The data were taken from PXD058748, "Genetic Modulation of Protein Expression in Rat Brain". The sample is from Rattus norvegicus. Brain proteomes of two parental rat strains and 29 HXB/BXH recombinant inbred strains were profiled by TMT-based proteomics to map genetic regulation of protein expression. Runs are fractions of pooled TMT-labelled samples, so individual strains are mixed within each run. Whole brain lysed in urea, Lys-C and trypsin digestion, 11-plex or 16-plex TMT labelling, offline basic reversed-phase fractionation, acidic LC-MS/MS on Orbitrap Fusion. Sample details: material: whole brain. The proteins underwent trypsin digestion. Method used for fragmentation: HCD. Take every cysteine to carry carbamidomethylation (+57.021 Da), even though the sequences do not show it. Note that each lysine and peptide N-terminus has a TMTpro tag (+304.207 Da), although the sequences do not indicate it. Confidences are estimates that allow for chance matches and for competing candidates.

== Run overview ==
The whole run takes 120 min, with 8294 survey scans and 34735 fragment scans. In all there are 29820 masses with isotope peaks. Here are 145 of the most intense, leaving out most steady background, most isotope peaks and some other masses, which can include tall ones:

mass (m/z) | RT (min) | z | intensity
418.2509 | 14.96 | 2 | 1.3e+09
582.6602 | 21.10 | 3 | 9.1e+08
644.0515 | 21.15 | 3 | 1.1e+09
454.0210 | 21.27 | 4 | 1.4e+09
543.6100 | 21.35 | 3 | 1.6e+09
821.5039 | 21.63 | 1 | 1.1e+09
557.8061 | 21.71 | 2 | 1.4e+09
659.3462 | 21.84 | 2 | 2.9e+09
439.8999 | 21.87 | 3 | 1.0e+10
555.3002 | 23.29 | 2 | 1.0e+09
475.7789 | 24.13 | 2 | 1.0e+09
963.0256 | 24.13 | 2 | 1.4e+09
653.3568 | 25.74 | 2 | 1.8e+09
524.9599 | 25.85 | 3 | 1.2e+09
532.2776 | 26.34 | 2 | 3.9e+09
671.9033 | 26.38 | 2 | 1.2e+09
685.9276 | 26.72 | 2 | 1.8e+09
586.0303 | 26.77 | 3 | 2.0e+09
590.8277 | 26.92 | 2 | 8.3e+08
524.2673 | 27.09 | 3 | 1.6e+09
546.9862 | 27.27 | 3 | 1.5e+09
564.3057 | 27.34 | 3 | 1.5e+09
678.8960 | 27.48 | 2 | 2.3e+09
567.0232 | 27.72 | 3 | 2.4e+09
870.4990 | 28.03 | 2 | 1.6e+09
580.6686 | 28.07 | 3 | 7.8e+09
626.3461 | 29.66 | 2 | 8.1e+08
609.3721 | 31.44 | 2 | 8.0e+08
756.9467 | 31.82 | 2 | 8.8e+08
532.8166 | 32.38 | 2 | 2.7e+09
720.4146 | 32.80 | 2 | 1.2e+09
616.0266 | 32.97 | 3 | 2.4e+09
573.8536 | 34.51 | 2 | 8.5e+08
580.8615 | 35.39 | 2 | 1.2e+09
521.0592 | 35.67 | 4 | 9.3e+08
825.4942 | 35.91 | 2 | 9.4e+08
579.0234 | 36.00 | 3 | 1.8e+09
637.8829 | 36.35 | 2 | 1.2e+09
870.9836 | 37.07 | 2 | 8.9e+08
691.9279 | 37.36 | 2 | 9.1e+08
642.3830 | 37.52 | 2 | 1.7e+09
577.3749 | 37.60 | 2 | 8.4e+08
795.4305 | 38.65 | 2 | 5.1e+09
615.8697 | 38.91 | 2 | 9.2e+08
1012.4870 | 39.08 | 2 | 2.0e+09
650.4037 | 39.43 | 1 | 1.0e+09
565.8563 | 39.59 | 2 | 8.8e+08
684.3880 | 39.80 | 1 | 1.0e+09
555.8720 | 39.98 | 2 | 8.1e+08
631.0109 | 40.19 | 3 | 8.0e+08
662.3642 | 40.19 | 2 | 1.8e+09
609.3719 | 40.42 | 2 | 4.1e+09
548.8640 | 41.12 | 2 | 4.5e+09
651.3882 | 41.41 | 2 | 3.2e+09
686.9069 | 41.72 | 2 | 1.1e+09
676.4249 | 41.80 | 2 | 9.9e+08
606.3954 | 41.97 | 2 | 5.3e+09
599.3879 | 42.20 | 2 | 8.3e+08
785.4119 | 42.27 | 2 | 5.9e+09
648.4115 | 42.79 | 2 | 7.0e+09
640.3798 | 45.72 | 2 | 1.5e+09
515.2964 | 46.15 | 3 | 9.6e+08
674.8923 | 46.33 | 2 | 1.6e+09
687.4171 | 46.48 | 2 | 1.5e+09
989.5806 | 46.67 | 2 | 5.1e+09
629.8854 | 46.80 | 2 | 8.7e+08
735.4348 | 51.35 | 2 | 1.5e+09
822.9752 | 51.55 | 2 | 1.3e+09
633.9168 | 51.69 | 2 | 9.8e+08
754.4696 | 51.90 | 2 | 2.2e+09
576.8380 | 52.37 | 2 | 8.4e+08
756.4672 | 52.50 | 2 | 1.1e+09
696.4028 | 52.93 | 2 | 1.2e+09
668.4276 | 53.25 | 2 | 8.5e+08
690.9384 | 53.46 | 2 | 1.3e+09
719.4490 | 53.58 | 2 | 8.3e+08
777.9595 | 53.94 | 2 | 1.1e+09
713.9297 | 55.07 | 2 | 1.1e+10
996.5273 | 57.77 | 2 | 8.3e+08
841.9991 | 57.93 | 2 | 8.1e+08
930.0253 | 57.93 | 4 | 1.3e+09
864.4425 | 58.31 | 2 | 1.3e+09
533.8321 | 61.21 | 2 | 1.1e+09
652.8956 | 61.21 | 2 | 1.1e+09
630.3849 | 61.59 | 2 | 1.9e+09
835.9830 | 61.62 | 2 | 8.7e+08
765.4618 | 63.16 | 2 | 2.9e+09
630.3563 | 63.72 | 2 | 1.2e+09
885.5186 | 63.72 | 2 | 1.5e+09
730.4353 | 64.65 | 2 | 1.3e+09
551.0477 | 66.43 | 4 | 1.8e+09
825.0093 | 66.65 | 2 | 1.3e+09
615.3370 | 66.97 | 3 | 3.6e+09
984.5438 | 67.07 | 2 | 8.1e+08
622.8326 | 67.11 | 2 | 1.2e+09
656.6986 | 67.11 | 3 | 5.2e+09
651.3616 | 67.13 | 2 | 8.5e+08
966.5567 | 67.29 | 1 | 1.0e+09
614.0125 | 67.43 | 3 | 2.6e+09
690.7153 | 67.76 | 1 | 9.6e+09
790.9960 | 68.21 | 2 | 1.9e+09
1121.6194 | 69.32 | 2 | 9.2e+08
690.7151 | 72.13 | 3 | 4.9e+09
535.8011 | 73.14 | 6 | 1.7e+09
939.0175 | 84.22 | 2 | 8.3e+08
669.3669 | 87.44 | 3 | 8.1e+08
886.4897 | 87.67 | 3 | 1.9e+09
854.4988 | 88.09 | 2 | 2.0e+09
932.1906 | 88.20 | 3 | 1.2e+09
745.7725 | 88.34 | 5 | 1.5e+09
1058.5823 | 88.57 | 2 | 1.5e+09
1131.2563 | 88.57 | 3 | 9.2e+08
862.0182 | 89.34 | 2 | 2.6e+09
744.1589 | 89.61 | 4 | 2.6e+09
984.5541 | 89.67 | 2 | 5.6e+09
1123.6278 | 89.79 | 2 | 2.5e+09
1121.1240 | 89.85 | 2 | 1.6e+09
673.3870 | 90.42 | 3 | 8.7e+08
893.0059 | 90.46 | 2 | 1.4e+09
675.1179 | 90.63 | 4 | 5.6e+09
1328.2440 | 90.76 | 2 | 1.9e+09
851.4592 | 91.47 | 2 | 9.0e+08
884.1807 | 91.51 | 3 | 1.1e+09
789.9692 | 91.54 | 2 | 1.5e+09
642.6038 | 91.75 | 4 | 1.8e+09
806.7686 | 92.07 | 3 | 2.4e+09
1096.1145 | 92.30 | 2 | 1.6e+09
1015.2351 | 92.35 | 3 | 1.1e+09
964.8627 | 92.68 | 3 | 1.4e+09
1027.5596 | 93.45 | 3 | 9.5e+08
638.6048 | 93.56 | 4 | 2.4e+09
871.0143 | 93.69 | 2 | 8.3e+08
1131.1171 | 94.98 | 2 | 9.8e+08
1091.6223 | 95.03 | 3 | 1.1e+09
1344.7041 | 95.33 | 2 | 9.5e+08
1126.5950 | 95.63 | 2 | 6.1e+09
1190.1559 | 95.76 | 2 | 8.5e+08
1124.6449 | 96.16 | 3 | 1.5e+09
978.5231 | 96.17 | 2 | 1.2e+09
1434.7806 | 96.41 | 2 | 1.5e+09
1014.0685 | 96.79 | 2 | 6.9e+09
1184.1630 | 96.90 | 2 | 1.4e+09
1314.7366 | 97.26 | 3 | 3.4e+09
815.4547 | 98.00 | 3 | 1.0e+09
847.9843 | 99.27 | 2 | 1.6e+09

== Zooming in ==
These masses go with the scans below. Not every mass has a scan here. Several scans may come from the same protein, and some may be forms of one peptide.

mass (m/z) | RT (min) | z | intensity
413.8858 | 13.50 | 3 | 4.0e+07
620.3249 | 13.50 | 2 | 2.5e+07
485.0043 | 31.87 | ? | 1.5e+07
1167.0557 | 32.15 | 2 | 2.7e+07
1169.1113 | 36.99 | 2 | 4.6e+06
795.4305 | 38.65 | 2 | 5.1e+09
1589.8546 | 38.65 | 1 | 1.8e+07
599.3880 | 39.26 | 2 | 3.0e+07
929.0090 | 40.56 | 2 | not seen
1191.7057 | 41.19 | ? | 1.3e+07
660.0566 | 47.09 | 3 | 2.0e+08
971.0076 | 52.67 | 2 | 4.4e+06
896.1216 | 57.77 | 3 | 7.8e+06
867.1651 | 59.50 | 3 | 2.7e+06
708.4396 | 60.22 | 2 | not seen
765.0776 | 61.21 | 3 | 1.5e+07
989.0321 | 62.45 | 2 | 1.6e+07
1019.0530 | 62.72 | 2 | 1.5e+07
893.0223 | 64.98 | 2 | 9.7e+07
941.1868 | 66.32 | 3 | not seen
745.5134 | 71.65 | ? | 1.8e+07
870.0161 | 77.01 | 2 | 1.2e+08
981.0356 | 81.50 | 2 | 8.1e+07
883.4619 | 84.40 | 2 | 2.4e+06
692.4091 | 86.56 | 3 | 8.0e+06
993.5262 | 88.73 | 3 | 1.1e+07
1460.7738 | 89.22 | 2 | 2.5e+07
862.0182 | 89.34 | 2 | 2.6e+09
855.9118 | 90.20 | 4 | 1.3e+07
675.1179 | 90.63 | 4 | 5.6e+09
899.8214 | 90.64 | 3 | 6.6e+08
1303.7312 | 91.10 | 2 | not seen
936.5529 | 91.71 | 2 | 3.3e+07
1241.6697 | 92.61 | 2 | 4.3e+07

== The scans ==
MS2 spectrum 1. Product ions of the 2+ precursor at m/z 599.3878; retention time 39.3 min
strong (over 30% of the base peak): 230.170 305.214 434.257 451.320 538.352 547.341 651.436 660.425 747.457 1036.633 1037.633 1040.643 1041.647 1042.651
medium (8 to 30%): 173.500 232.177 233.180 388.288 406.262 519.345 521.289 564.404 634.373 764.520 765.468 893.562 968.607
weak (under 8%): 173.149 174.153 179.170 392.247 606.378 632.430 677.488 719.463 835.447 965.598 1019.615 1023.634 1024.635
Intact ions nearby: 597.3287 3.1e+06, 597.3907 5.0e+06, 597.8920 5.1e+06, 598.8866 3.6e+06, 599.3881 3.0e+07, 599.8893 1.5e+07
Assigned peaks: nothing assigned
Sequence: no peptide assigned

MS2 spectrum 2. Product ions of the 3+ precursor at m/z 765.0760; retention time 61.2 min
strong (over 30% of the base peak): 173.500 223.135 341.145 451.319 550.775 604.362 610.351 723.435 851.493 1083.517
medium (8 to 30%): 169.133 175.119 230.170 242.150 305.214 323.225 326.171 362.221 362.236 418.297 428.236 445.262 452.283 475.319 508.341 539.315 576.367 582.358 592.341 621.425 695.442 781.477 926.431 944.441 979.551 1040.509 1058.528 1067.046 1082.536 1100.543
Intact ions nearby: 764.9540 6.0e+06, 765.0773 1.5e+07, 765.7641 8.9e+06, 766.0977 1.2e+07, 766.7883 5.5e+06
Assigned peaks: 175.119 = y1 +R, 445.262 = y3 +NR, 223.135 = y3(2+), 1100.543 = y9, 550.775 = y9(2+), 452.283 = b1 +F, 539.315 = b2 +S, 610.351 = b3 +A, 723.435 = b4 +L, 851.493 = b5 +Q, 979.551 = b6 +Q, 428.236 = y3-NH3, 1082.536 = y9-H2O, 1083.517 = y9-NH3, 592.341 = b3-H2O, 582.358 = a3, 695.442 = a4, 242.150 = int. LQ, 326.171 = int. PVE, 305.214 = tag ion
Sequence: FSALQQTLPVENTDNRR (confident)
From: Eukaryotic translation initiation factor 4 gamma 1 (Eif4g1, D3ZU13)

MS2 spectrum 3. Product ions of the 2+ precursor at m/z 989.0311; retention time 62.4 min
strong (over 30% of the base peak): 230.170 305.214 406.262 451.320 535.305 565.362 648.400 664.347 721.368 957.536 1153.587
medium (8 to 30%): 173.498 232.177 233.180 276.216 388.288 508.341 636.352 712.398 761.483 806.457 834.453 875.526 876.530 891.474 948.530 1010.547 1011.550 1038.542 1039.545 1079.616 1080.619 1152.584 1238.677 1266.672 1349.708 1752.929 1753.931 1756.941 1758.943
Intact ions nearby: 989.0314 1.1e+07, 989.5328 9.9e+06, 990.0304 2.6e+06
Assigned peaks: 451.320 = y1 +K, 508.341 = y2 +G, 565.362 = y3 +G, 712.398 = y4 +M[+15.9949], 406.262 = b1 +T, 535.305 = b2 +E, 664.347 = b3 +E, 721.368 = b4 +G, 834.453 = b5 +L, 891.474 = b6 +G, 1038.542 = b7 +F, 1152.584 = b8 +N, 648.400 = y4-CH4SO, 761.483 = y5-CH4SO, 875.526 = y6-CH4SO, 1079.616 = y8-CH4SO, 636.352 = a3, 806.457 = a5, 1010.547 = a7, 305.214 = tag ion, 1011.550 = a7 M+1, 1039.545 = b7 M+1, 1080.619 = y8-CH4SO M+1
Sequence: TEEGLGFNIM[+15.9949]GGK (confident)
From: Protein lin-7 homolog C (Lin7c, Q792I0)

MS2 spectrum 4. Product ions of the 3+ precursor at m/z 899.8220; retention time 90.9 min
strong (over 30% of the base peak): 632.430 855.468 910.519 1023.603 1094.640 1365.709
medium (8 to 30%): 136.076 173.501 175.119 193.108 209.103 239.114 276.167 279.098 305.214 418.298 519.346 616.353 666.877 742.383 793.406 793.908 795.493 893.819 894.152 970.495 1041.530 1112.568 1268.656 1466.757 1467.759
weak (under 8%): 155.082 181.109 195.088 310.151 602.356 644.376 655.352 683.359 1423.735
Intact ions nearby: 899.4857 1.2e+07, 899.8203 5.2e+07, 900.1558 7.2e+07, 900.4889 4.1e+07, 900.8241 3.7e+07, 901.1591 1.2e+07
Assigned peaks: 175.119 = y1 +R, 276.167 = y2 +T, 655.352 = y5 +HIE, 742.383 = y6 +S, 855.468 = y7 +L, 970.495 = y8 +D, 1041.530 = y9 +A, 1112.568 = y10 +A, 1268.656 = y12 +GV, 1365.709 = y13 +P, 683.359 = y13(2+), 1466.757 = y14 +T, 418.298 = b1 +L, 519.346 = b2 +T, 632.430 = b3 +L, 795.493 = b4 +Y, 910.519 = b5 +D, 1023.603 = b6 +I, 1094.640 = b7 +A, 616.353 = b8(2+) +H, 666.877 = b9(2+) +T, 793.406 = y15-H2O(2+), 893.819 = precursor-H2O(3+), 894.152 = precursor-NH3(3+), 155.082 = int. PG, 181.109 = int. AH-CO, 209.103 = int. AH, 239.114 = int. HT, 279.098 = int. YD, 310.151 = int. AHT, 136.076 = Y immonium, 305.214 = tag ion, 793.908 = y15-H2O(2+) M+1, 1467.759 = y14 M+1
Sequence: LTLYDIAHTPGVAADLSHIETR (confident)
From: Malate dehydrogenase, mitochondrial (Mdh2, P04636)

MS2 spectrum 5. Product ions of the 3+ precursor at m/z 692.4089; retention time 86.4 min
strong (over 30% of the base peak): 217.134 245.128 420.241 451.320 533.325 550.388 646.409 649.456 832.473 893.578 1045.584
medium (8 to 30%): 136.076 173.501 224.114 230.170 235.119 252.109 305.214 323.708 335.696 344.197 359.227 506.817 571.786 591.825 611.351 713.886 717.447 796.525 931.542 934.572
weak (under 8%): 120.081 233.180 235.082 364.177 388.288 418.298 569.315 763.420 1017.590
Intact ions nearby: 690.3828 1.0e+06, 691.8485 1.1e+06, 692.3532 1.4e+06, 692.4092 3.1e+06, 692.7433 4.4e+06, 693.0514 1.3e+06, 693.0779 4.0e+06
Assigned peaks: 451.320 = y1 +K, 550.388 = y2 +V, 649.456 = y3 +V, 796.525 = y4 +F, 893.578 = y5 +P, 420.241 = b1 +D, 533.325 = b2 +I, 646.409 = b3 +L, 717.447 = b4 +A, 832.473 = b5 +D, 931.542 = b6 +V, 1045.584 = b7 +N, 591.825 = b8(2+) +H, 713.886 = b10(2+) +PF, 763.420 = b11(2+) +V, 1017.590 = a7, 217.134 = int. PF-CO, 224.114 = int. NH-CO, 235.119 = int. HP, 245.128 = int. PF, 252.109 = int. NH, 344.197 = int. PFV, 120.081 = F immonium, 305.214 = tag ion
Sequence: DILADVNHPFVVK (confident)
From: Ribosomal protein S6 kinase alpha-1 (Rps6ka1, Q63531)

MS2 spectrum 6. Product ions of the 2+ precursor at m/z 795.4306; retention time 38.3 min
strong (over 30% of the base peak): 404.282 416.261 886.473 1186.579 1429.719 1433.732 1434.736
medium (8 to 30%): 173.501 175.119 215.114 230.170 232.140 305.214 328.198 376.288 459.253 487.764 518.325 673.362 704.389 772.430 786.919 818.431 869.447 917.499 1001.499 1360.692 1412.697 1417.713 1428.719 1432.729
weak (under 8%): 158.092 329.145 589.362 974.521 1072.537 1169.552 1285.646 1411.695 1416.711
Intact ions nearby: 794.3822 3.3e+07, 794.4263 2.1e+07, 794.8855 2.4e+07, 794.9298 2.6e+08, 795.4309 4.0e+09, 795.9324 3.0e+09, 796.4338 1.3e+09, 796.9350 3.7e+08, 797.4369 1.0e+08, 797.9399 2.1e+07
Assigned peaks: 175.119 = y1 +R, 232.140 = y2 +G, 416.261 = y4 +AL, 673.362 = y7 +GAE, 772.430 = y8 +V, 886.473 = y9 +N, 1001.499 = y10 +D, 1072.537 = y11 +A, 1186.579 = y12 +N, 404.282 = b1 +V, 518.325 = b2 +N, 589.362 = b3 +A, 704.389 = b4 +D, 818.431 = b5 +N, 917.499 = b6 +V, 974.521 = b7 +G, 158.092 = y1-NH3, 215.114 = y2-NH3, 328.198 = y3-NH3, 869.447 = y9-NH3, 1169.552 = y12-NH3, 376.288 = a1, 786.919 = precursor-NH3(2+), 329.145 = int. DNV, 305.214 = tag ion
Sequence: VNADNVGAEALGR (confident)
From: Hemoglobin subunit beta-2 (P11517) (or a close relative)

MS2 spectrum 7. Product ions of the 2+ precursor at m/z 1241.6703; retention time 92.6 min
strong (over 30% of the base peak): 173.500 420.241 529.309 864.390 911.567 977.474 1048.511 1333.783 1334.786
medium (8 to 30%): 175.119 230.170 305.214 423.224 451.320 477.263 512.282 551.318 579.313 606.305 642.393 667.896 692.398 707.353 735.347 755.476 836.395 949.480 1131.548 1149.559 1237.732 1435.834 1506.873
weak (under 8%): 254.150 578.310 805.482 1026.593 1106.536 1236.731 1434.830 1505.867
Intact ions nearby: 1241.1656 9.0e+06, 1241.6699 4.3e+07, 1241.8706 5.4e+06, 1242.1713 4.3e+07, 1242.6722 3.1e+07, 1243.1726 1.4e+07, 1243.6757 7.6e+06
Assigned peaks: 175.119 = y1 +R, 529.309 = y5, 642.393 = y6 +L, 755.476 = y7 +I, 911.567 = y9 +GV, 1026.593 = y10 +D, 1236.731 = y12 +PL, 1333.783 = y13 +P, 1434.830 = y14 +T, 1505.867 = y15 +A, 420.241 = b1 +D, 477.263 = b2 +G, 606.305 = b3 +E, 735.347 = b4 +E, 864.390 = b5 +E, 977.474 = b6 +L, 1048.511 = b7 +A, 1149.559 = b8 +T, 512.282 = y5-NH3, 1131.548 = b8-H2O, 578.310 = a3, 707.353 = a4, 836.395 = a5, 949.480 = a6, 254.150 = int. PGV, 423.224 = int. PPLD, 579.313 = int. PPLDGV, 305.214 = tag ion, 1334.786 = y13 M+1, 1506.873 = y15 M+1
Sequence: DGEEELATPPLDGVILPGVTR (confident)
From: Branched-chain-amino-acid aminotransferase, cytosolic (Bcat1, P54690)

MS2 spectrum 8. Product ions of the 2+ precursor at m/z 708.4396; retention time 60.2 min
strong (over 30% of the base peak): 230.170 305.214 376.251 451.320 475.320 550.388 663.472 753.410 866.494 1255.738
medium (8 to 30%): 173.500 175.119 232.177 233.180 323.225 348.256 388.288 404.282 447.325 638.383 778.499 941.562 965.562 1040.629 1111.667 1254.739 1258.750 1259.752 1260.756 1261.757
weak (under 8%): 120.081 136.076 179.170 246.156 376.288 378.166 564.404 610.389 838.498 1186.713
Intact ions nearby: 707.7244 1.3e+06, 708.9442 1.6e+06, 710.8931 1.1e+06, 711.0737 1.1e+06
Assigned peaks: 451.320 = y1 +K, 550.388 = y2 +V, 663.472 = y3 +I, 778.499 = y4 +D, 941.562 = y5 +Y, 404.282 = b1 +V, 475.320 = b2 +A, 638.383 = b3 +Y, 753.410 = b4 +D, 866.494 = b5 +I, 965.562 = b6 +V, 376.288 = a1, 447.325 = a2, 610.389 = a3, 838.498 = a5, 136.076 = Y immonium, 305.214 = tag ion
Sequence: VAYDIVK (leaning); VADYIVK (doubtful)
These differ by one swap of neighbours.

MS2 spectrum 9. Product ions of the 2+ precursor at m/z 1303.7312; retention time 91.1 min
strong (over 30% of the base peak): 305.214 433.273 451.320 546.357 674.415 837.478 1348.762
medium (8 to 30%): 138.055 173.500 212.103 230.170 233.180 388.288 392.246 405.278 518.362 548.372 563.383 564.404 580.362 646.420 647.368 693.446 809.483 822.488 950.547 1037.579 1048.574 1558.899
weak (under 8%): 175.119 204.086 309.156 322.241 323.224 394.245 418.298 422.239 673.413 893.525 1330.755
Assigned peaks: 451.320 = y1 +K, 580.362 = y2 +E, 693.446 = y3 +L, 822.488 = y4 +E, 893.525 = y5 +A, 950.547 = y6 +G, 1037.579 = y7 +S, 1348.762 = y10 +PTL, 1558.899 = y12 +PL, 433.273 = b1 +Q, 546.357 = b2 +L, 674.415 = b3 +Q, 837.478 = b4 +Y, 1048.574 = b6 +PN, 1330.755 = y10-H2O, 405.278 = a1, 518.362 = a2, 646.420 = a3, 809.483 = a4, 212.103 = int. PN, 309.156 = int. PNP, 422.239 = int. PNPL, 305.214 = tag ion
Sequence: QLQYPNPLPTLSGAELEK (confident)
From: VPS39 subunit of HOPS complex (Vps39, A0A0G2KA50)

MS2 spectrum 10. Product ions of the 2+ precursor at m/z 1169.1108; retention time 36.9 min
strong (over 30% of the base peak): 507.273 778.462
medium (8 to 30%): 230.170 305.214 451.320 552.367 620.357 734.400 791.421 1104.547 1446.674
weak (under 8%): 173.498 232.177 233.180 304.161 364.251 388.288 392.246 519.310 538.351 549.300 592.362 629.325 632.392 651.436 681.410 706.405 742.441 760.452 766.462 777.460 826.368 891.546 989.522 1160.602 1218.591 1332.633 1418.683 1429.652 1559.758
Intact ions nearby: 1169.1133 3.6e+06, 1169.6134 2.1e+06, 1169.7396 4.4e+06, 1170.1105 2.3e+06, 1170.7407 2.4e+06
Assigned peaks: 451.320 = y1 +K, 552.367 = y2 +T, 681.410 = y3 +E, 778.462 = y4 +P, 891.546 = y5 +I, 392.246 = b1 +S, 507.273 = b2 +D, 620.357 = b3 +L, 734.400 = b4 +N, 791.421 = b5 +G, 989.522 = b7 +PT, 1104.547 = b8 +D, 1218.591 = b9 +N, 1332.633 = b10 +N, 1446.674 = b11 +N, 1559.758 = b12 +I, 760.452 = y4-H2O, 1429.652 = b11-NH3, 364.251 = a1, 592.362 = a3, 706.405 = a4, 1418.683 = a11, 1160.602 = precursor-NH3(2+), 305.214 = tag ion
Sequence: SDLNGPTDNNNIPETK (confident)
From: Amyloid-beta A4 precursor protein-binding family A member 2 (Apba2, O35431)

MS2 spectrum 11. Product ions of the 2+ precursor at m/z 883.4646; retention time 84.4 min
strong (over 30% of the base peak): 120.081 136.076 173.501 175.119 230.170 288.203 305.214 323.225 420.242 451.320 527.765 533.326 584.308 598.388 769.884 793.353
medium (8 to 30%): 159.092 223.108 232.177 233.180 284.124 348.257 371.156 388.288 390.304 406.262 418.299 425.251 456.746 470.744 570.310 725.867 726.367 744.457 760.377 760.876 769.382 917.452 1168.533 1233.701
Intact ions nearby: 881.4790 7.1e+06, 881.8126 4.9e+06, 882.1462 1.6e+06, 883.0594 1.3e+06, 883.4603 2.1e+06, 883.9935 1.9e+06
Assigned peaks: 451.320 = y1 +K, 598.388 = y2 +F, 420.242 = b1 +D, 793.353 = b4 +EED, 1168.533 = b7 +LFD, 120.081 = F immonium, 305.214 = tag ion
Sequence: DEEDLFDFK (fairly confident)
From: PHD finger protein 20-like protein 1 (Phf20l1, Q4V9H5)

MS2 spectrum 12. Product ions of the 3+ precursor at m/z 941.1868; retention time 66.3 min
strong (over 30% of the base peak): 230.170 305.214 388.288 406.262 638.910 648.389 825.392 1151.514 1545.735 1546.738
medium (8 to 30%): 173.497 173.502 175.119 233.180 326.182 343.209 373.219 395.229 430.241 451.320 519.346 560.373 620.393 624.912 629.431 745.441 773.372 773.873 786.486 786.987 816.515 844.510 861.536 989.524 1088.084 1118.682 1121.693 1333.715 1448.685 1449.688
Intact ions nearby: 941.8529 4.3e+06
Assigned peaks: 175.119 = y1 +R, 343.209 = y3 +PA, 430.241 = y4 +S, 825.392 = y7 +YMT, 1151.514 = y10 +PND, 1448.685 = y13 +PTV, 1545.735 = y14 +P, 773.372 = y14(2+), 989.524 = y15(2+) +K, 406.262 = b1 +T, 519.346 = b2 +L, 648.389 = b3 +E, 745.441 = b4 +P, 844.510 = b5 +V, 638.910 = b6(2+) +K, 786.486 = b9(2+) +PPT, 326.182 = y3-NH3, 620.393 = a3, 816.515 = a5, 395.229 = int. PPTV, 629.431 = int. PVK, 305.214 = tag ion, 773.873 = y14(2+) M+1, 786.987 = b9(2+) M+1, 1449.688 = y13 M+1, 1546.738 = y14 M+1
Sequence: TLEPVKPPTVPNDYMTSPAR (confident)
From: Abl interactor 1 (Abi1, Q9QZM5)

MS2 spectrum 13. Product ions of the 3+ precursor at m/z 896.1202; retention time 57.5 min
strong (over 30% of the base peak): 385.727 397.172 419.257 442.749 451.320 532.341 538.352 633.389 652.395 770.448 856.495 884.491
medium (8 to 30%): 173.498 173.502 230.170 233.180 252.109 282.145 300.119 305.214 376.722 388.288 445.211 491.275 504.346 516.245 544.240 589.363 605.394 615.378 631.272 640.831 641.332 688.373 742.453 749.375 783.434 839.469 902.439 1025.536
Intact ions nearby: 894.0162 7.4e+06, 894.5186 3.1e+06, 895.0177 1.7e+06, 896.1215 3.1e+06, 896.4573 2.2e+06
Assigned peaks: 451.320 = y1 +K, 538.352 = y2 +S, 652.395 = y3 +N, 783.434 = y4 +M, 1025.536 = y6 +QN, 419.257 = b1 +N, 532.341 = b2 +L, 633.389 = b3 +T, 770.448 = b4 +H, 385.727 = b4(2+), 884.491 = b5 +N, 442.749 = b5(2+), 491.275 = b6(2+) +P, 640.831 = b9(2+) +PSD, 615.378 = b3-H2O, 376.722 = b4-H2O(2+), 749.375 = b11-NH3(2+), 504.346 = a2, 605.394 = a3, 742.453 = a4, 856.495 = a5, 252.109 = int. HN, 282.145 = int. PPS, 300.119 = int. PSD, 397.172 = int. PPSD, 544.240 = int. PPSDF, 631.272 = int. PPSDFS, 305.214 = tag ion, 641.332 = b9(2+) M+1
Sequence: NLTHNPPSDFSFQNMNSK (confident)
From: non-specific serine/threonine protein kinase (Stk38l, A0ABK0LVI7)

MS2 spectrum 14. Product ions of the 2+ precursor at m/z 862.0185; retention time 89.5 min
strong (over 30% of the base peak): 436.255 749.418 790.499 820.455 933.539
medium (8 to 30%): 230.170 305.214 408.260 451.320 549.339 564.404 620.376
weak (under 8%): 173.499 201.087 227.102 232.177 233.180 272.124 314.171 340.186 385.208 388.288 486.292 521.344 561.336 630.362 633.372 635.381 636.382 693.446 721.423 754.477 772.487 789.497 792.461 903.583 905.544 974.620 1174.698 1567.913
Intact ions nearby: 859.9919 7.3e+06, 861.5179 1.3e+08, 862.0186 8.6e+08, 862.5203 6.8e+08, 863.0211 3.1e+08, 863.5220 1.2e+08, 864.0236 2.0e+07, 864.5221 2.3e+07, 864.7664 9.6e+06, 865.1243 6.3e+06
Assigned peaks: 451.320 = y1 +K, 564.404 = y2 +L, 693.446 = y3 +E, 790.499 = y4 +P, 903.583 = y5 +I, 974.620 = y6 +A, 1174.698 = y8 +AE, 436.255 = b1 +M, 549.339 = b2 +I, 620.376 = b3 +A, 749.418 = b4 +E, 820.455 = b5 +A, 933.539 = b6 +I, 772.487 = y4-H2O, 408.260 = a1, 521.344 = a2, 721.423 = a4, 792.461 = a5, 905.544 = a6, 201.087 = int. AE, 227.102 = int. PE, 272.124 = int. AEA, 314.171 = int. IAE, 340.186 = int. IPE, 385.208 = int. IAEA, 305.214 = tag ion
Sequence: MIAEAIPELK (confident)
From: Malate dehydrogenase, mitochondrial (Mdh2, P04636)

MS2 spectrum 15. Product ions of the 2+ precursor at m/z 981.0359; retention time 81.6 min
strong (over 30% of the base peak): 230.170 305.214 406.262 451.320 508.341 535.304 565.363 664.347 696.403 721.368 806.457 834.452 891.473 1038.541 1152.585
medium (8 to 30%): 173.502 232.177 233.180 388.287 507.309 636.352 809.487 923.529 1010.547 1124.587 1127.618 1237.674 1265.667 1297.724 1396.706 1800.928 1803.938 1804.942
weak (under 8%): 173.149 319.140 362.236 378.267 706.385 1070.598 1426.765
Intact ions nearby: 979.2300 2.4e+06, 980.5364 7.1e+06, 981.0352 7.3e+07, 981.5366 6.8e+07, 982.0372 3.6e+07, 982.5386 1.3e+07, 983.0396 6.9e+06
Against scan 3, this peptide measures about 15.99 Da lighter. The peaks in common include scan 3's b4, b5, b6, b7, b8, y1, y2 and y3. Shifted by that mass: scan 3's y4 to 696.403.
Assigned peaks: 451.320 = y1 +K, 508.341 = y2 +G, 565.363 = y3 +G, 696.403 = y4 +M, 809.487 = y5 +I, 923.529 = y6 +N, 1070.598 = y7 +F, 1127.618 = y8 +G, 1297.724 = y10 +GL, 1426.765 = y11 +E, 406.262 = b1 +T, 535.304 = b2 +E, 664.347 = b3 +E, 721.368 = b4 +G, 834.452 = b5 +L, 891.473 = b6 +G, 1038.541 = b7 +F, 1152.585 = b8 +N, 1265.667 = b9 +I, 1396.706 = b10 +M, 378.267 = a1, 507.309 = a2, 636.352 = a3, 806.457 = a5, 1010.547 = a7, 1124.587 = a8, 1237.674 = a9, 319.140 = int. GFN, 305.214 = tag ion
Sequence: TEEGLGFNIMGGK (confident)
From: Protein lin-7 homolog C (Lin7c, Q792I0)

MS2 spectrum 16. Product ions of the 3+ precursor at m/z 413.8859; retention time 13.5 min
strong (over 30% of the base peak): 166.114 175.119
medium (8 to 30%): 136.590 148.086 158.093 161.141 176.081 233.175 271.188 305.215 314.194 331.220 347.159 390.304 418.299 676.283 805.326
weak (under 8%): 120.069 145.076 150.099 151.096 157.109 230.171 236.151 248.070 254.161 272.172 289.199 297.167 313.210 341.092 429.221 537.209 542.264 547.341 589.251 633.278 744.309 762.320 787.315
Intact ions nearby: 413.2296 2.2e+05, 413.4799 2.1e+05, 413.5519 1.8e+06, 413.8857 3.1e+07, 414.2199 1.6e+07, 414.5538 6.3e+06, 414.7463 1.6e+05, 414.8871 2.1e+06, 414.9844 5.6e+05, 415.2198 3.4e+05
Assigned peaks: 175.119 = y1 +R, 331.220 = y2 +R, 166.114 = y2(2+), 347.159 = y5(2+) +SCD, 418.299 = b1 +L, 547.341 = b2 +E, 157.109 = y1-H2O, 158.093 = y1-NH3, 313.210 = y2-H2O, 314.194 = y2-NH3, 429.221 = y3-NH3, 589.251 = y4-NH3, 676.283 = y5-NH3, 805.326 = y6-NH3, 390.304 = a1, 248.070 = int. SC, 305.215 = tag ion
Sequence: LESCDRR (fairly confident)
From: Cytochrome b-c1 complex subunit 6, mitochondrial (Uqcrh, Q5M9I5)

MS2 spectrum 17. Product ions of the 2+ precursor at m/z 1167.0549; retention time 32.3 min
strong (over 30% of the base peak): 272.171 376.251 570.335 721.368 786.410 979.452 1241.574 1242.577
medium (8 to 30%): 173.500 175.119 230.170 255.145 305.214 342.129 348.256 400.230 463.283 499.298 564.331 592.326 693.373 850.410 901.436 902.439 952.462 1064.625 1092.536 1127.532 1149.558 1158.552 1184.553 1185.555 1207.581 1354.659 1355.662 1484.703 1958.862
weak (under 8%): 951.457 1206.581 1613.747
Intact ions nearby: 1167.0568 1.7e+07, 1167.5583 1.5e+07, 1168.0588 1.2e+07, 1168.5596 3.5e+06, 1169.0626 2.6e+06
Assigned peaks: 175.119 = y1 +R, 272.171 = y2 +P, 400.230 = y3 +Q, 499.298 = y4 +V, 570.335 = y5 +A, 786.410 = y7 +SE, 901.436 = y8 +D, 1127.532 = y10 +PE, 1184.553 = y11 +G, 1241.574 = y12 +G, 1354.659 = y13 +I, 376.251 = b1 +A, 463.283 = b2 +S, 592.326 = b3 +E, 721.368 = b4 +E, 850.410 = b5 +E, 979.452 = b6 +E, 1092.536 = b7 +I, 1149.558 = b8 +G, 1206.581 = b9 +G, 255.145 = y2-NH3, 348.256 = a1, 564.331 = a3, 693.373 = a4, 951.457 = a6, 1158.552 = precursor-NH3(2+), 342.129 = int. PED, 305.214 = tag ion, 902.439 = y8 M+1, 952.462 = a6 M+1, 1185.555 = y11 M+1, 1207.581 = b9 M+1, 1242.577 = y12 M+1
Sequence: ASEEEEIGGPEDSEAVQPR (confident)
From: Nucleolar protein 3 (Nol3, Q62881)

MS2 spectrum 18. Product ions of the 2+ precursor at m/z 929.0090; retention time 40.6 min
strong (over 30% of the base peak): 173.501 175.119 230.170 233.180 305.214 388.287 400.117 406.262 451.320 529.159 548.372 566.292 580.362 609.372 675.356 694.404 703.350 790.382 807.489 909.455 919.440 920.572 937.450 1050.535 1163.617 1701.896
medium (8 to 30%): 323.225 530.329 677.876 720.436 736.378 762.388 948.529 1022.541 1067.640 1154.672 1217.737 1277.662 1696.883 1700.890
Assigned peaks: 451.320 = y1 +K, 580.362 = y2 +E, 694.404 = y3 +N, 807.489 = y4 +I, 920.572 = y5 +I, 1067.640 = y6 +F, 1154.672 = y7 +S, 406.262 = b1 +T, 566.292 = b2 +C, 703.350 = b3 +H, 790.382 = b4 +S, 937.450 = b5 +F, 1050.535 = b6 +I, 1163.617 = b7 +I, 1277.662 = b8 +N, 919.440 = b5-H2O, 675.356 = a3, 762.388 = a4, 909.455 = a5, 1022.541 = a6, 305.214 = tag ion
Sequence: TCHSFIINEK (confident)
From: Eukaryotic translation initiation factor 3 subunit C (Eif3c, B5DFC8)

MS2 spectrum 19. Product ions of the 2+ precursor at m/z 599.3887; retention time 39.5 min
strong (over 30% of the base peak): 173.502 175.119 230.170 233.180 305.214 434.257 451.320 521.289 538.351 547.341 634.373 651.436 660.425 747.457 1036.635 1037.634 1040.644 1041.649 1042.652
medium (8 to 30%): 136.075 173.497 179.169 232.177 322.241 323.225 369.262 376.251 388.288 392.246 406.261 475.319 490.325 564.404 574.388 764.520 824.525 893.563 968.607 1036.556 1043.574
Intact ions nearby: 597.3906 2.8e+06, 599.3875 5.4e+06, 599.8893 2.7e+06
Assigned peaks: 175.119 = y1 +R, 538.351 = y4 +LHI, 651.436 = y5 +L, 764.520 = y6 +L, 434.257 = b1 +E, 547.341 = b2 +L, 660.425 = b3 +L, 406.261 = a1, 305.214 = tag ion
Sequence: ELLLHIR (doubtful); ELLLHLR (doubtful)
The sequence fits with Ile and with Leu.
From: NF-kappa-B inhibitor zeta (Nfkbiz, A0A0G2K6U7), if the peptide is right

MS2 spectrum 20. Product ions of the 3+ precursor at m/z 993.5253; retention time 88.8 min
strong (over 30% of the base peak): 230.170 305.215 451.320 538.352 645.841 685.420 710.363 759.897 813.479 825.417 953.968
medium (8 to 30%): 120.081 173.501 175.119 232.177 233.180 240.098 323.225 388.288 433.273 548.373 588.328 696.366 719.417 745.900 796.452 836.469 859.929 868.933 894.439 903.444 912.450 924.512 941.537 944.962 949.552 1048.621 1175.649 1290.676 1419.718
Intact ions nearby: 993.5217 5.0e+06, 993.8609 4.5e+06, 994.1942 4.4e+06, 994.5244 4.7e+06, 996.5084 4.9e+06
Assigned peaks: 451.320 = y1 +K, 538.352 = y2 +S, 685.420 = y3 +F, 813.479 = y4 +Q, 941.537 = y5 +Q, 433.273 = b1 +Q, 1175.649 = b8, 588.328 = b8(2+), 1290.676 = b9 +D, 645.841 = b9(2+), 1419.718 = b10 +E, 710.363 = b10(2+), 759.897 = b11(2+) +V, 825.417 = b12(2+) +M, 868.933 = b13(2+) +S, 912.450 = b14(2+) +S, 796.452 = y4-NH3, 924.512 = y5-NH3, 719.417 = b3-NH3, 859.929 = b13-H2O(2+), 903.444 = b14-H2O(2+), 953.968 = b15-H2O(2+), 120.081 = F immonium, 305.215 = tag ion
Sequence: QRFPLGGDDEVMSSTLQQFSK (confident)
From: Adaptor protein, phosphotyrosine interacting with PH domain and leucine zipper 1 (Appl1, D3ZWA8)

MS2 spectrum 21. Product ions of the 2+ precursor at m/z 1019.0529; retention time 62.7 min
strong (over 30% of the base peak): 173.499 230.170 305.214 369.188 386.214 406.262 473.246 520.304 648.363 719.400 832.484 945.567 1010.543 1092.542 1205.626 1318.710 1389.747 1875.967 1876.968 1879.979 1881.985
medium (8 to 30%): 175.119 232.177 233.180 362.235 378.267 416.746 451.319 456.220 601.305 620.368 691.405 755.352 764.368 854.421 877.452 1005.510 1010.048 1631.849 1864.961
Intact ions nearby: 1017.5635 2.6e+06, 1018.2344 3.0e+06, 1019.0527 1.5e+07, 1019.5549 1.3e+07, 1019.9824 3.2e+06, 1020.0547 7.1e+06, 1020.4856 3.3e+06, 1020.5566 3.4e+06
Assigned peaks: 175.119 = y1 +R, 386.214 = y3 +PN, 473.246 = y4 +S, 601.305 = y5 +Q, 764.368 = y6 +Y, 877.452 = y7 +L, 1005.510 = y8 +Q, 1092.542 = y9 +S, 1205.626 = y10 +L, 1318.710 = y11 +I, 1389.747 = y12 +A, 1631.849 = y14 +NQ, 406.262 = b1 +T, 520.304 = b2 +N, 648.363 = b3 +Q, 719.400 = b4 +A, 832.484 = b5 +I, 945.567 = b6 +L, 369.188 = y3-NH3, 456.220 = y4-NH3, 378.267 = a1, 620.368 = a3, 691.405 = a4, 1010.048 = precursor-H2O(2+), 1010.543 = precursor-NH3(2+), 305.214 = tag ion
Sequence: TNQAILSQLYQSPNR (confident)
From: ELAV-like protein 2 (Elavl2, Q8CH84)

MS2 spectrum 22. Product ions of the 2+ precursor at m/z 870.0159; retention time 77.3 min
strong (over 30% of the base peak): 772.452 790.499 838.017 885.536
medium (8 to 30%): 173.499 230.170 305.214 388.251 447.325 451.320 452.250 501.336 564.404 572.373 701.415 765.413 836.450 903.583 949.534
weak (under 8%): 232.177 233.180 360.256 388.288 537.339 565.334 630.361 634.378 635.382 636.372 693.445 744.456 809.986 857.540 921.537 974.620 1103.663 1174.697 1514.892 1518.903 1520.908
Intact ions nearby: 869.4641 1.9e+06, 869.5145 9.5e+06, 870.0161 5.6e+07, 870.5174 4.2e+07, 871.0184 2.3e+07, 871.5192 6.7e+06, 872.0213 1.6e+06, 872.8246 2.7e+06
Against scan 14, the neutral mass is about 15.99 Da heavier. Recurring here: that scan's y1, y2, y3, y4, y5, y6 and y8. Moved by the same mass: that scan's b1 to 452.250, b2 to 565.334, b3 to 636.372, b4 to 765.413, b5 to 836.450.
Assigned peaks: 451.320 = y1 +K, 564.404 = y2 +L, 693.445 = y3 +E, 790.499 = y4 +P, 903.583 = y5 +I, 974.620 = y6 +A, 1103.663 = y7 +E, 1174.697 = y8 +A, 452.250 = b1 +M[+15.9949], 565.334 = b2 +I, 636.372 = b3 +A, 765.413 = b4 +E, 836.450 = b5 +A, 949.534 = b6 +I, 501.336 = b2-CH4SO, 572.373 = b3-CH4SO, 701.415 = b4-CH4SO, 772.452 = b5-CH4SO, 885.536 = b6-CH4SO, 537.339 = a2, 921.537 = a6, 838.017 = precursor-CH4SO(2+), 305.214 = tag ion
Sequence: M[+15.9949]IAEAIPELK (confident)
From: Malate dehydrogenase, mitochondrial (Mdh2, P04636)

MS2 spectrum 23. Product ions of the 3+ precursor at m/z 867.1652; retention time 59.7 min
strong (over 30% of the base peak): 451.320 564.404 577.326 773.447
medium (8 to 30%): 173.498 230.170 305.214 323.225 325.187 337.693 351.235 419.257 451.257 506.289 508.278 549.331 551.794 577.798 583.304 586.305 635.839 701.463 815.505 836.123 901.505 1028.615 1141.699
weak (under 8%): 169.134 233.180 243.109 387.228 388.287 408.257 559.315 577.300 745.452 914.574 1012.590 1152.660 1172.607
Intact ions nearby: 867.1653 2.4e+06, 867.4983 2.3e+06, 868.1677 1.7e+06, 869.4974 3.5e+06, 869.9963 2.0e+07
Assigned peaks: 451.320 = y1 +K, 564.404 = y2 +I, 701.463 = y3 +H, 351.235 = y3(2+), 815.505 = y4 +N, 408.257 = y4(2+), 914.574 = y5 +V, 1028.615 = y6 +N, 1141.699 = y7 +L, 419.257 = b1 +N, 506.289 = b2 +S, 577.326 = b3 +A, 773.447 = b5 +PV, 901.505 = b6 +Q, 559.315 = b3-H2O, 549.331 = a3, 745.452 = a5, 243.109 = int. QN, 325.187 = int. PVQ, 305.214 = tag ion
Sequence: NSAPVQNSSVAVLNVNHIK (confident)
From: Ankyrin repeat domain-containing protein 17 (Ankrd17, A0A8I6AAR9)

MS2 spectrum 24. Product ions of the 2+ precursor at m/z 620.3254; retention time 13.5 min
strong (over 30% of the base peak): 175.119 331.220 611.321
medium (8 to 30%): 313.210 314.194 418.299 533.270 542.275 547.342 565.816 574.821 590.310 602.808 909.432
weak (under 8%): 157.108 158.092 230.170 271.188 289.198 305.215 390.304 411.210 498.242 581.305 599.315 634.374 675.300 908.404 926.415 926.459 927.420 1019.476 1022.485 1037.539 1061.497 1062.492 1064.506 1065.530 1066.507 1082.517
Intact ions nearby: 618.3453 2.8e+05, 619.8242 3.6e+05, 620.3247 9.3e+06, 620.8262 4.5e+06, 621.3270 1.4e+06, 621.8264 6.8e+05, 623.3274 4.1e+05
The same neutral mass as scan 16, in a different charge state and at about the same time. Recurring here: that scan's b1, b2, y1 and y2.
Assigned peaks: 175.119 = y1 +R, 331.220 = y2 +R, 418.299 = b1 +L, 547.342 = b2 +E, 634.374 = b3 +S, 909.432 = b5 +CD, 1065.530 = b6 +R, 533.270 = b6(2+), 157.108 = y1-H2O, 158.092 = y1-NH3, 313.210 = y2-H2O, 314.194 = y2-NH3, 675.300 = y5-H2O, 390.304 = a1, 1037.539 = a6, 611.321 = precursor-H2O(2+), 305.215 = tag ion
Sequence: LESCDRR (fairly confident)
From: Cytochrome b-c1 complex subunit 6, mitochondrial (Uqcrh, Q5M9I5)

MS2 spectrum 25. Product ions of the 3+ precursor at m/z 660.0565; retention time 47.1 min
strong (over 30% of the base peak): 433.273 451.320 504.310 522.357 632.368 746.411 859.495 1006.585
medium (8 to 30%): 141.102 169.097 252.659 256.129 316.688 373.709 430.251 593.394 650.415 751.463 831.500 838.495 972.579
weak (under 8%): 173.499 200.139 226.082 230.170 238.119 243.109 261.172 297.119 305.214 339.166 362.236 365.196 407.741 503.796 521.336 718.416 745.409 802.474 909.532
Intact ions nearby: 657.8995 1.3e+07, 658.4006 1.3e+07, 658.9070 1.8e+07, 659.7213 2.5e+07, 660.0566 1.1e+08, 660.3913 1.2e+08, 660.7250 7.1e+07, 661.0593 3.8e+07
Assigned peaks: 451.320 = y1 +K, 522.357 = y2 +A, 593.394 = y3 +A, 650.415 = y4 +G, 751.463 = y5 +T, 838.495 = y6 +S, 909.532 = y7 +A, 1006.585 = y8 +P, 503.796 = y8(2+), 362.236 = b1 +G, 433.273 = b2 +A, 504.310 = b3 +A, 632.368 = b4 +Q, 746.411 = b5 +N, 859.495 = b6 +I, 972.579 = b7 +I, 718.416 = a5, 831.500 = a6, 141.102 = int. PA-CO, 169.097 = int. PA, 238.119 = int. PAS-H2O, 243.109 = int. QN, 256.129 = int. PAS, 305.214 = tag ion
Sequence: GAAQNIIPASTGAAK (confident)
From: Glyceraldehyde-3-phosphate dehydrogenase (Gapdh, P04797)

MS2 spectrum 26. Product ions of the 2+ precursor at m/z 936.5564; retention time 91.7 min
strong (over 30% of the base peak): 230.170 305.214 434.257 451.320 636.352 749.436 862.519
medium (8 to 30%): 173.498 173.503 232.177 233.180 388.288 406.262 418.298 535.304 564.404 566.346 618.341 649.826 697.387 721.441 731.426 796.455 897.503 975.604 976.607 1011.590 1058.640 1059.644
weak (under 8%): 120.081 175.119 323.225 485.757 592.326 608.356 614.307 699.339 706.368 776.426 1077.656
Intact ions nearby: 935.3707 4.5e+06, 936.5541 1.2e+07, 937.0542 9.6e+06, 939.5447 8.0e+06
Assigned peaks: 451.320 = y1 +K, 566.346 = y2 +D, 697.387 = y3 +M, 796.455 = y4 +V, 897.503 = y5 +T, 434.257 = b1 +E, 535.304 = b2 +T, 636.352 = b3 +T, 749.436 = b4 +I, 862.519 = b5 +I, 975.604 = b6 +I, 618.341 = b3-H2O, 731.426 = b4-H2O, 1058.640 = b7-H2O, 406.262 = a1, 608.356 = a3, 721.441 = a4, 305.214 = tag ion, 976.607 = b6 M+1, 1059.644 = b7-H2O M+1
Sequence: ETTIIITVMDK (confident)
From: Synaptotagmin-7 (Syt7, Q62747)

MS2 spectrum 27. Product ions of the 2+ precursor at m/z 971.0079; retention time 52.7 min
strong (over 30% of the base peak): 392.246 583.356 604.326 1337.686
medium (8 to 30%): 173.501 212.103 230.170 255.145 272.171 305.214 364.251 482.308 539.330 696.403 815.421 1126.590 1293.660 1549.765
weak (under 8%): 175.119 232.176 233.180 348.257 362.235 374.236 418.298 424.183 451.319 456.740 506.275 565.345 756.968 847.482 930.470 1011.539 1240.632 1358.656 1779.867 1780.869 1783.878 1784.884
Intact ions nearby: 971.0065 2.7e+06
Assigned peaks: 175.119 = y1 +R, 272.171 = y2 +P, 482.308 = y4 +PI, 583.356 = y5 +T, 930.470 = y8 +MTD, 1126.590 = y10 +PV, 1240.632 = y11 +N, 1337.686 = y12 +P, 1549.765 = y14 +PD, 392.246 = b1 +S, 604.326 = b3 +PD, 815.421 = b5 +PN, 1011.539 = b7 +PV, 1358.656 = b10 +MTD, 255.145 = y2-NH3, 565.345 = y5-H2O, 364.251 = a1, 212.103 = int. PN, 424.183 = int. PDPN, 305.214 = tag ion
Sequence: SPDPNPVMTDTPIPR (confident)
From: Neogenin (Neo1, P97603)

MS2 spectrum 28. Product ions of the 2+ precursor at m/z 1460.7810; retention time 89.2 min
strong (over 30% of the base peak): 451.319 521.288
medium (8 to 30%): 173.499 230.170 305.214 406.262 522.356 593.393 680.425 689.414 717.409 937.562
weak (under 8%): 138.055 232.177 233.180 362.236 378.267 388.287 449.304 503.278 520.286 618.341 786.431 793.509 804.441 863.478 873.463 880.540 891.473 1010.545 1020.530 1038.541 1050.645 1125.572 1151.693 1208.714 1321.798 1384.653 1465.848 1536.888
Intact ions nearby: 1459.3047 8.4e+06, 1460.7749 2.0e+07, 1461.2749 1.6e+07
Assigned peaks: 451.319 = y1 +K, 522.356 = y2 +A, 593.393 = y3 +A, 680.425 = y4 +S, 793.509 = y5 +L, 880.540 = y6 +S, 937.562 = y7 +G, 1050.645 = y8 +L, 1151.693 = y9 +T, 1208.714 = y10 +G, 1321.798 = y11 +L, 1465.848 = y13 +GS, 1536.888 = y14 +A, 406.262 = b1 +T, 521.288 = b2 +D, 618.341 = b3 +P, 717.409 = b4 +V, 804.441 = b5 +S, 891.473 = b6 +S, 1038.541 = b7 +F, 1125.572 = b8 +S, 1384.653 = b11 +SGD, 503.278 = b2-H2O, 786.431 = b5-H2O, 873.463 = b6-H2O, 1020.530 = b7-H2O, 378.267 = a1, 689.414 = a4, 863.478 = a6, 1010.545 = a7, 305.214 = tag ion
Sequence: TDPVSSFSSGDAGSLGTLGSLSAAK (fairly confident)
From: G protein-regulated inducer of neurite outgrowth 1 (Gprin1, A0A8I6AJM0)

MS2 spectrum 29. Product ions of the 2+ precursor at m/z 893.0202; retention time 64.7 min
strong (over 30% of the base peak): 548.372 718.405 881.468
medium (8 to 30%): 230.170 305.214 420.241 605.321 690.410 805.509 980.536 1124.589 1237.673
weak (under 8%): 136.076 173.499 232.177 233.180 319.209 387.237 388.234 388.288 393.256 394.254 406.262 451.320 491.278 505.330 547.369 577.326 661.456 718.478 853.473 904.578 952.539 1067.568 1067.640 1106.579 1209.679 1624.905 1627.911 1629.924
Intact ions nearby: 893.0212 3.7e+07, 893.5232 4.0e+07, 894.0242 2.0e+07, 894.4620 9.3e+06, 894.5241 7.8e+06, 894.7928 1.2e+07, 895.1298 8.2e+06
Assigned peaks: 451.320 = y1 +K, 548.372 = y2 +P, 661.456 = y3 +L, 718.478 = y4 +G, 805.509 = y5 +S, 904.578 = y6 +V, 1067.640 = y7 +Y, 420.241 = b1 +D, 491.278 = b2 +A, 605.321 = b3 +N, 718.405 = b4 +L, 881.468 = b5 +Y, 980.536 = b6 +V, 1067.568 = b7 +S, 1124.589 = b8 +G, 1237.673 = b9 +L, 394.254 = y5-H2O(2+), 1106.579 = b8-H2O, 577.326 = a3, 690.410 = a4, 853.473 = a5, 952.539 = a6, 1209.679 = a9, 136.076 = Y immonium, 305.214 = tag ion
Sequence: DANLYVSGLPK (confident)
From: ELAV-like protein 2 (Elavl2, Q8CH84) (or a close relative)

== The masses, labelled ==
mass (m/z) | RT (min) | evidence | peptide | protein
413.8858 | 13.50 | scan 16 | LESCDRR | Uqcrh
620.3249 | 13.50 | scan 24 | LESCDRR | Uqcrh
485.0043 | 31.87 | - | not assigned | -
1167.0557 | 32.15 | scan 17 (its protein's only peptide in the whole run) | ASEEEEIGGPEDSEAVQPR | Nol3 (rests on one peptide)
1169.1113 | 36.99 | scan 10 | SDLNGPTDNNNIPETK | Apba2
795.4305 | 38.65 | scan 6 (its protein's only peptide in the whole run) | VNADNVGAEALGR | Hemoglobin subunit beta-2 (P11517) (or a close relative) (rests on one peptide)
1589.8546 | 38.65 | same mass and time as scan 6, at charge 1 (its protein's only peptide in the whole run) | VNADNVGAEALGR | Hemoglobin subunit beta-2 (P11517) (or a close relative) (rests on one peptide)
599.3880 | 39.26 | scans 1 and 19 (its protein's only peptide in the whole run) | ELLLHIR (only a guess) | Nfkbiz, if the peptide is right (rests on one peptide)
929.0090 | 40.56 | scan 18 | TCHSFIINEK | Eif3c
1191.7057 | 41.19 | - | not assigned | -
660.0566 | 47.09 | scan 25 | GAAQNIIPASTGAAK | Gapdh
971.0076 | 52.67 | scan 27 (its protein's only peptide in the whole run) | SPDPNPVMTDTPIPR | Neo1 (rests on one peptide)
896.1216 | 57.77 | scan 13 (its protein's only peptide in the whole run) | NLTHNPPSDFSFQNMNSK | Stk38l (rests on one peptide)
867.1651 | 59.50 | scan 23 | NSAPVQNSSVAVLNVNHIK | Ankrd17
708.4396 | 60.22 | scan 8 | VAYDIVK (uncertain) | -
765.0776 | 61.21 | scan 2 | FSALQQTLPVENTDNRR | Eif4g1
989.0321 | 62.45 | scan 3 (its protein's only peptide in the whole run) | TEEGLGFNIM[+15.9949]GGK | Lin7c (rests on one peptide)
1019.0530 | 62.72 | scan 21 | TNQAILSQLYQSPNR | Elavl2
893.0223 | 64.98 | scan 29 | DANLYVSGLPK | Elavl2 (or a close relative)
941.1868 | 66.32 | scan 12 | TLEPVKPPTVPNDYMTSPAR | Abi1
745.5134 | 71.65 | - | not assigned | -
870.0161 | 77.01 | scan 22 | M[+15.9949]IAEAIPELK | Mdh2
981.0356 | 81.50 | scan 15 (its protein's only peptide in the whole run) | TEEGLGFNIMGGK | Lin7c (rests on one peptide)
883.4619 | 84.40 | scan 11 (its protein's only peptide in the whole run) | DEEDLFDFK | Phf20l1 (rests on one peptide)
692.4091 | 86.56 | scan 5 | DILADVNHPFVVK | Rps6ka1
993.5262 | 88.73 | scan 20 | QRFPLGGDDEVMSSTLQQFSK | Appl1
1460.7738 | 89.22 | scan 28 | TDPVSSFSSGDAGSLGTLGSLSAAK | Gprin1
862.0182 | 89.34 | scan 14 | MIAEAIPELK | Mdh2
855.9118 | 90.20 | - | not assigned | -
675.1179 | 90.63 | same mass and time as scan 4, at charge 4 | LTLYDIAHTPGVAADLSHIETR | Mdh2
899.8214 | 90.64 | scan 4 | LTLYDIAHTPGVAADLSHIETR | Mdh2
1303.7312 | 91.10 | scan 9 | QLQYPNPLPTLSGAELEK | Vps39
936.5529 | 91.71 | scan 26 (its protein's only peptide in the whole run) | ETTIIITVMDK | Syt7 (rests on one peptide)
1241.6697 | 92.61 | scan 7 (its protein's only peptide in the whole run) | DGEEELATPPLDGVILPGVTR | Bcat1 (rests on one peptide)

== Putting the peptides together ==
- Scans 4, 14 and 22: 2 peptides of Malate dehydrogenase, mitochondrial (Mdh2, P04636). These scans cover residues 53-74 and 315-324 of its 338 residues.
- Scans 21 and 29: 2 peptides of ELAV-like protein 2 (Elavl2, Q8CH84). These scans cover residues 124-134 and 210-224 of its 359 residues. 1 of the peptides could also come from a close relative.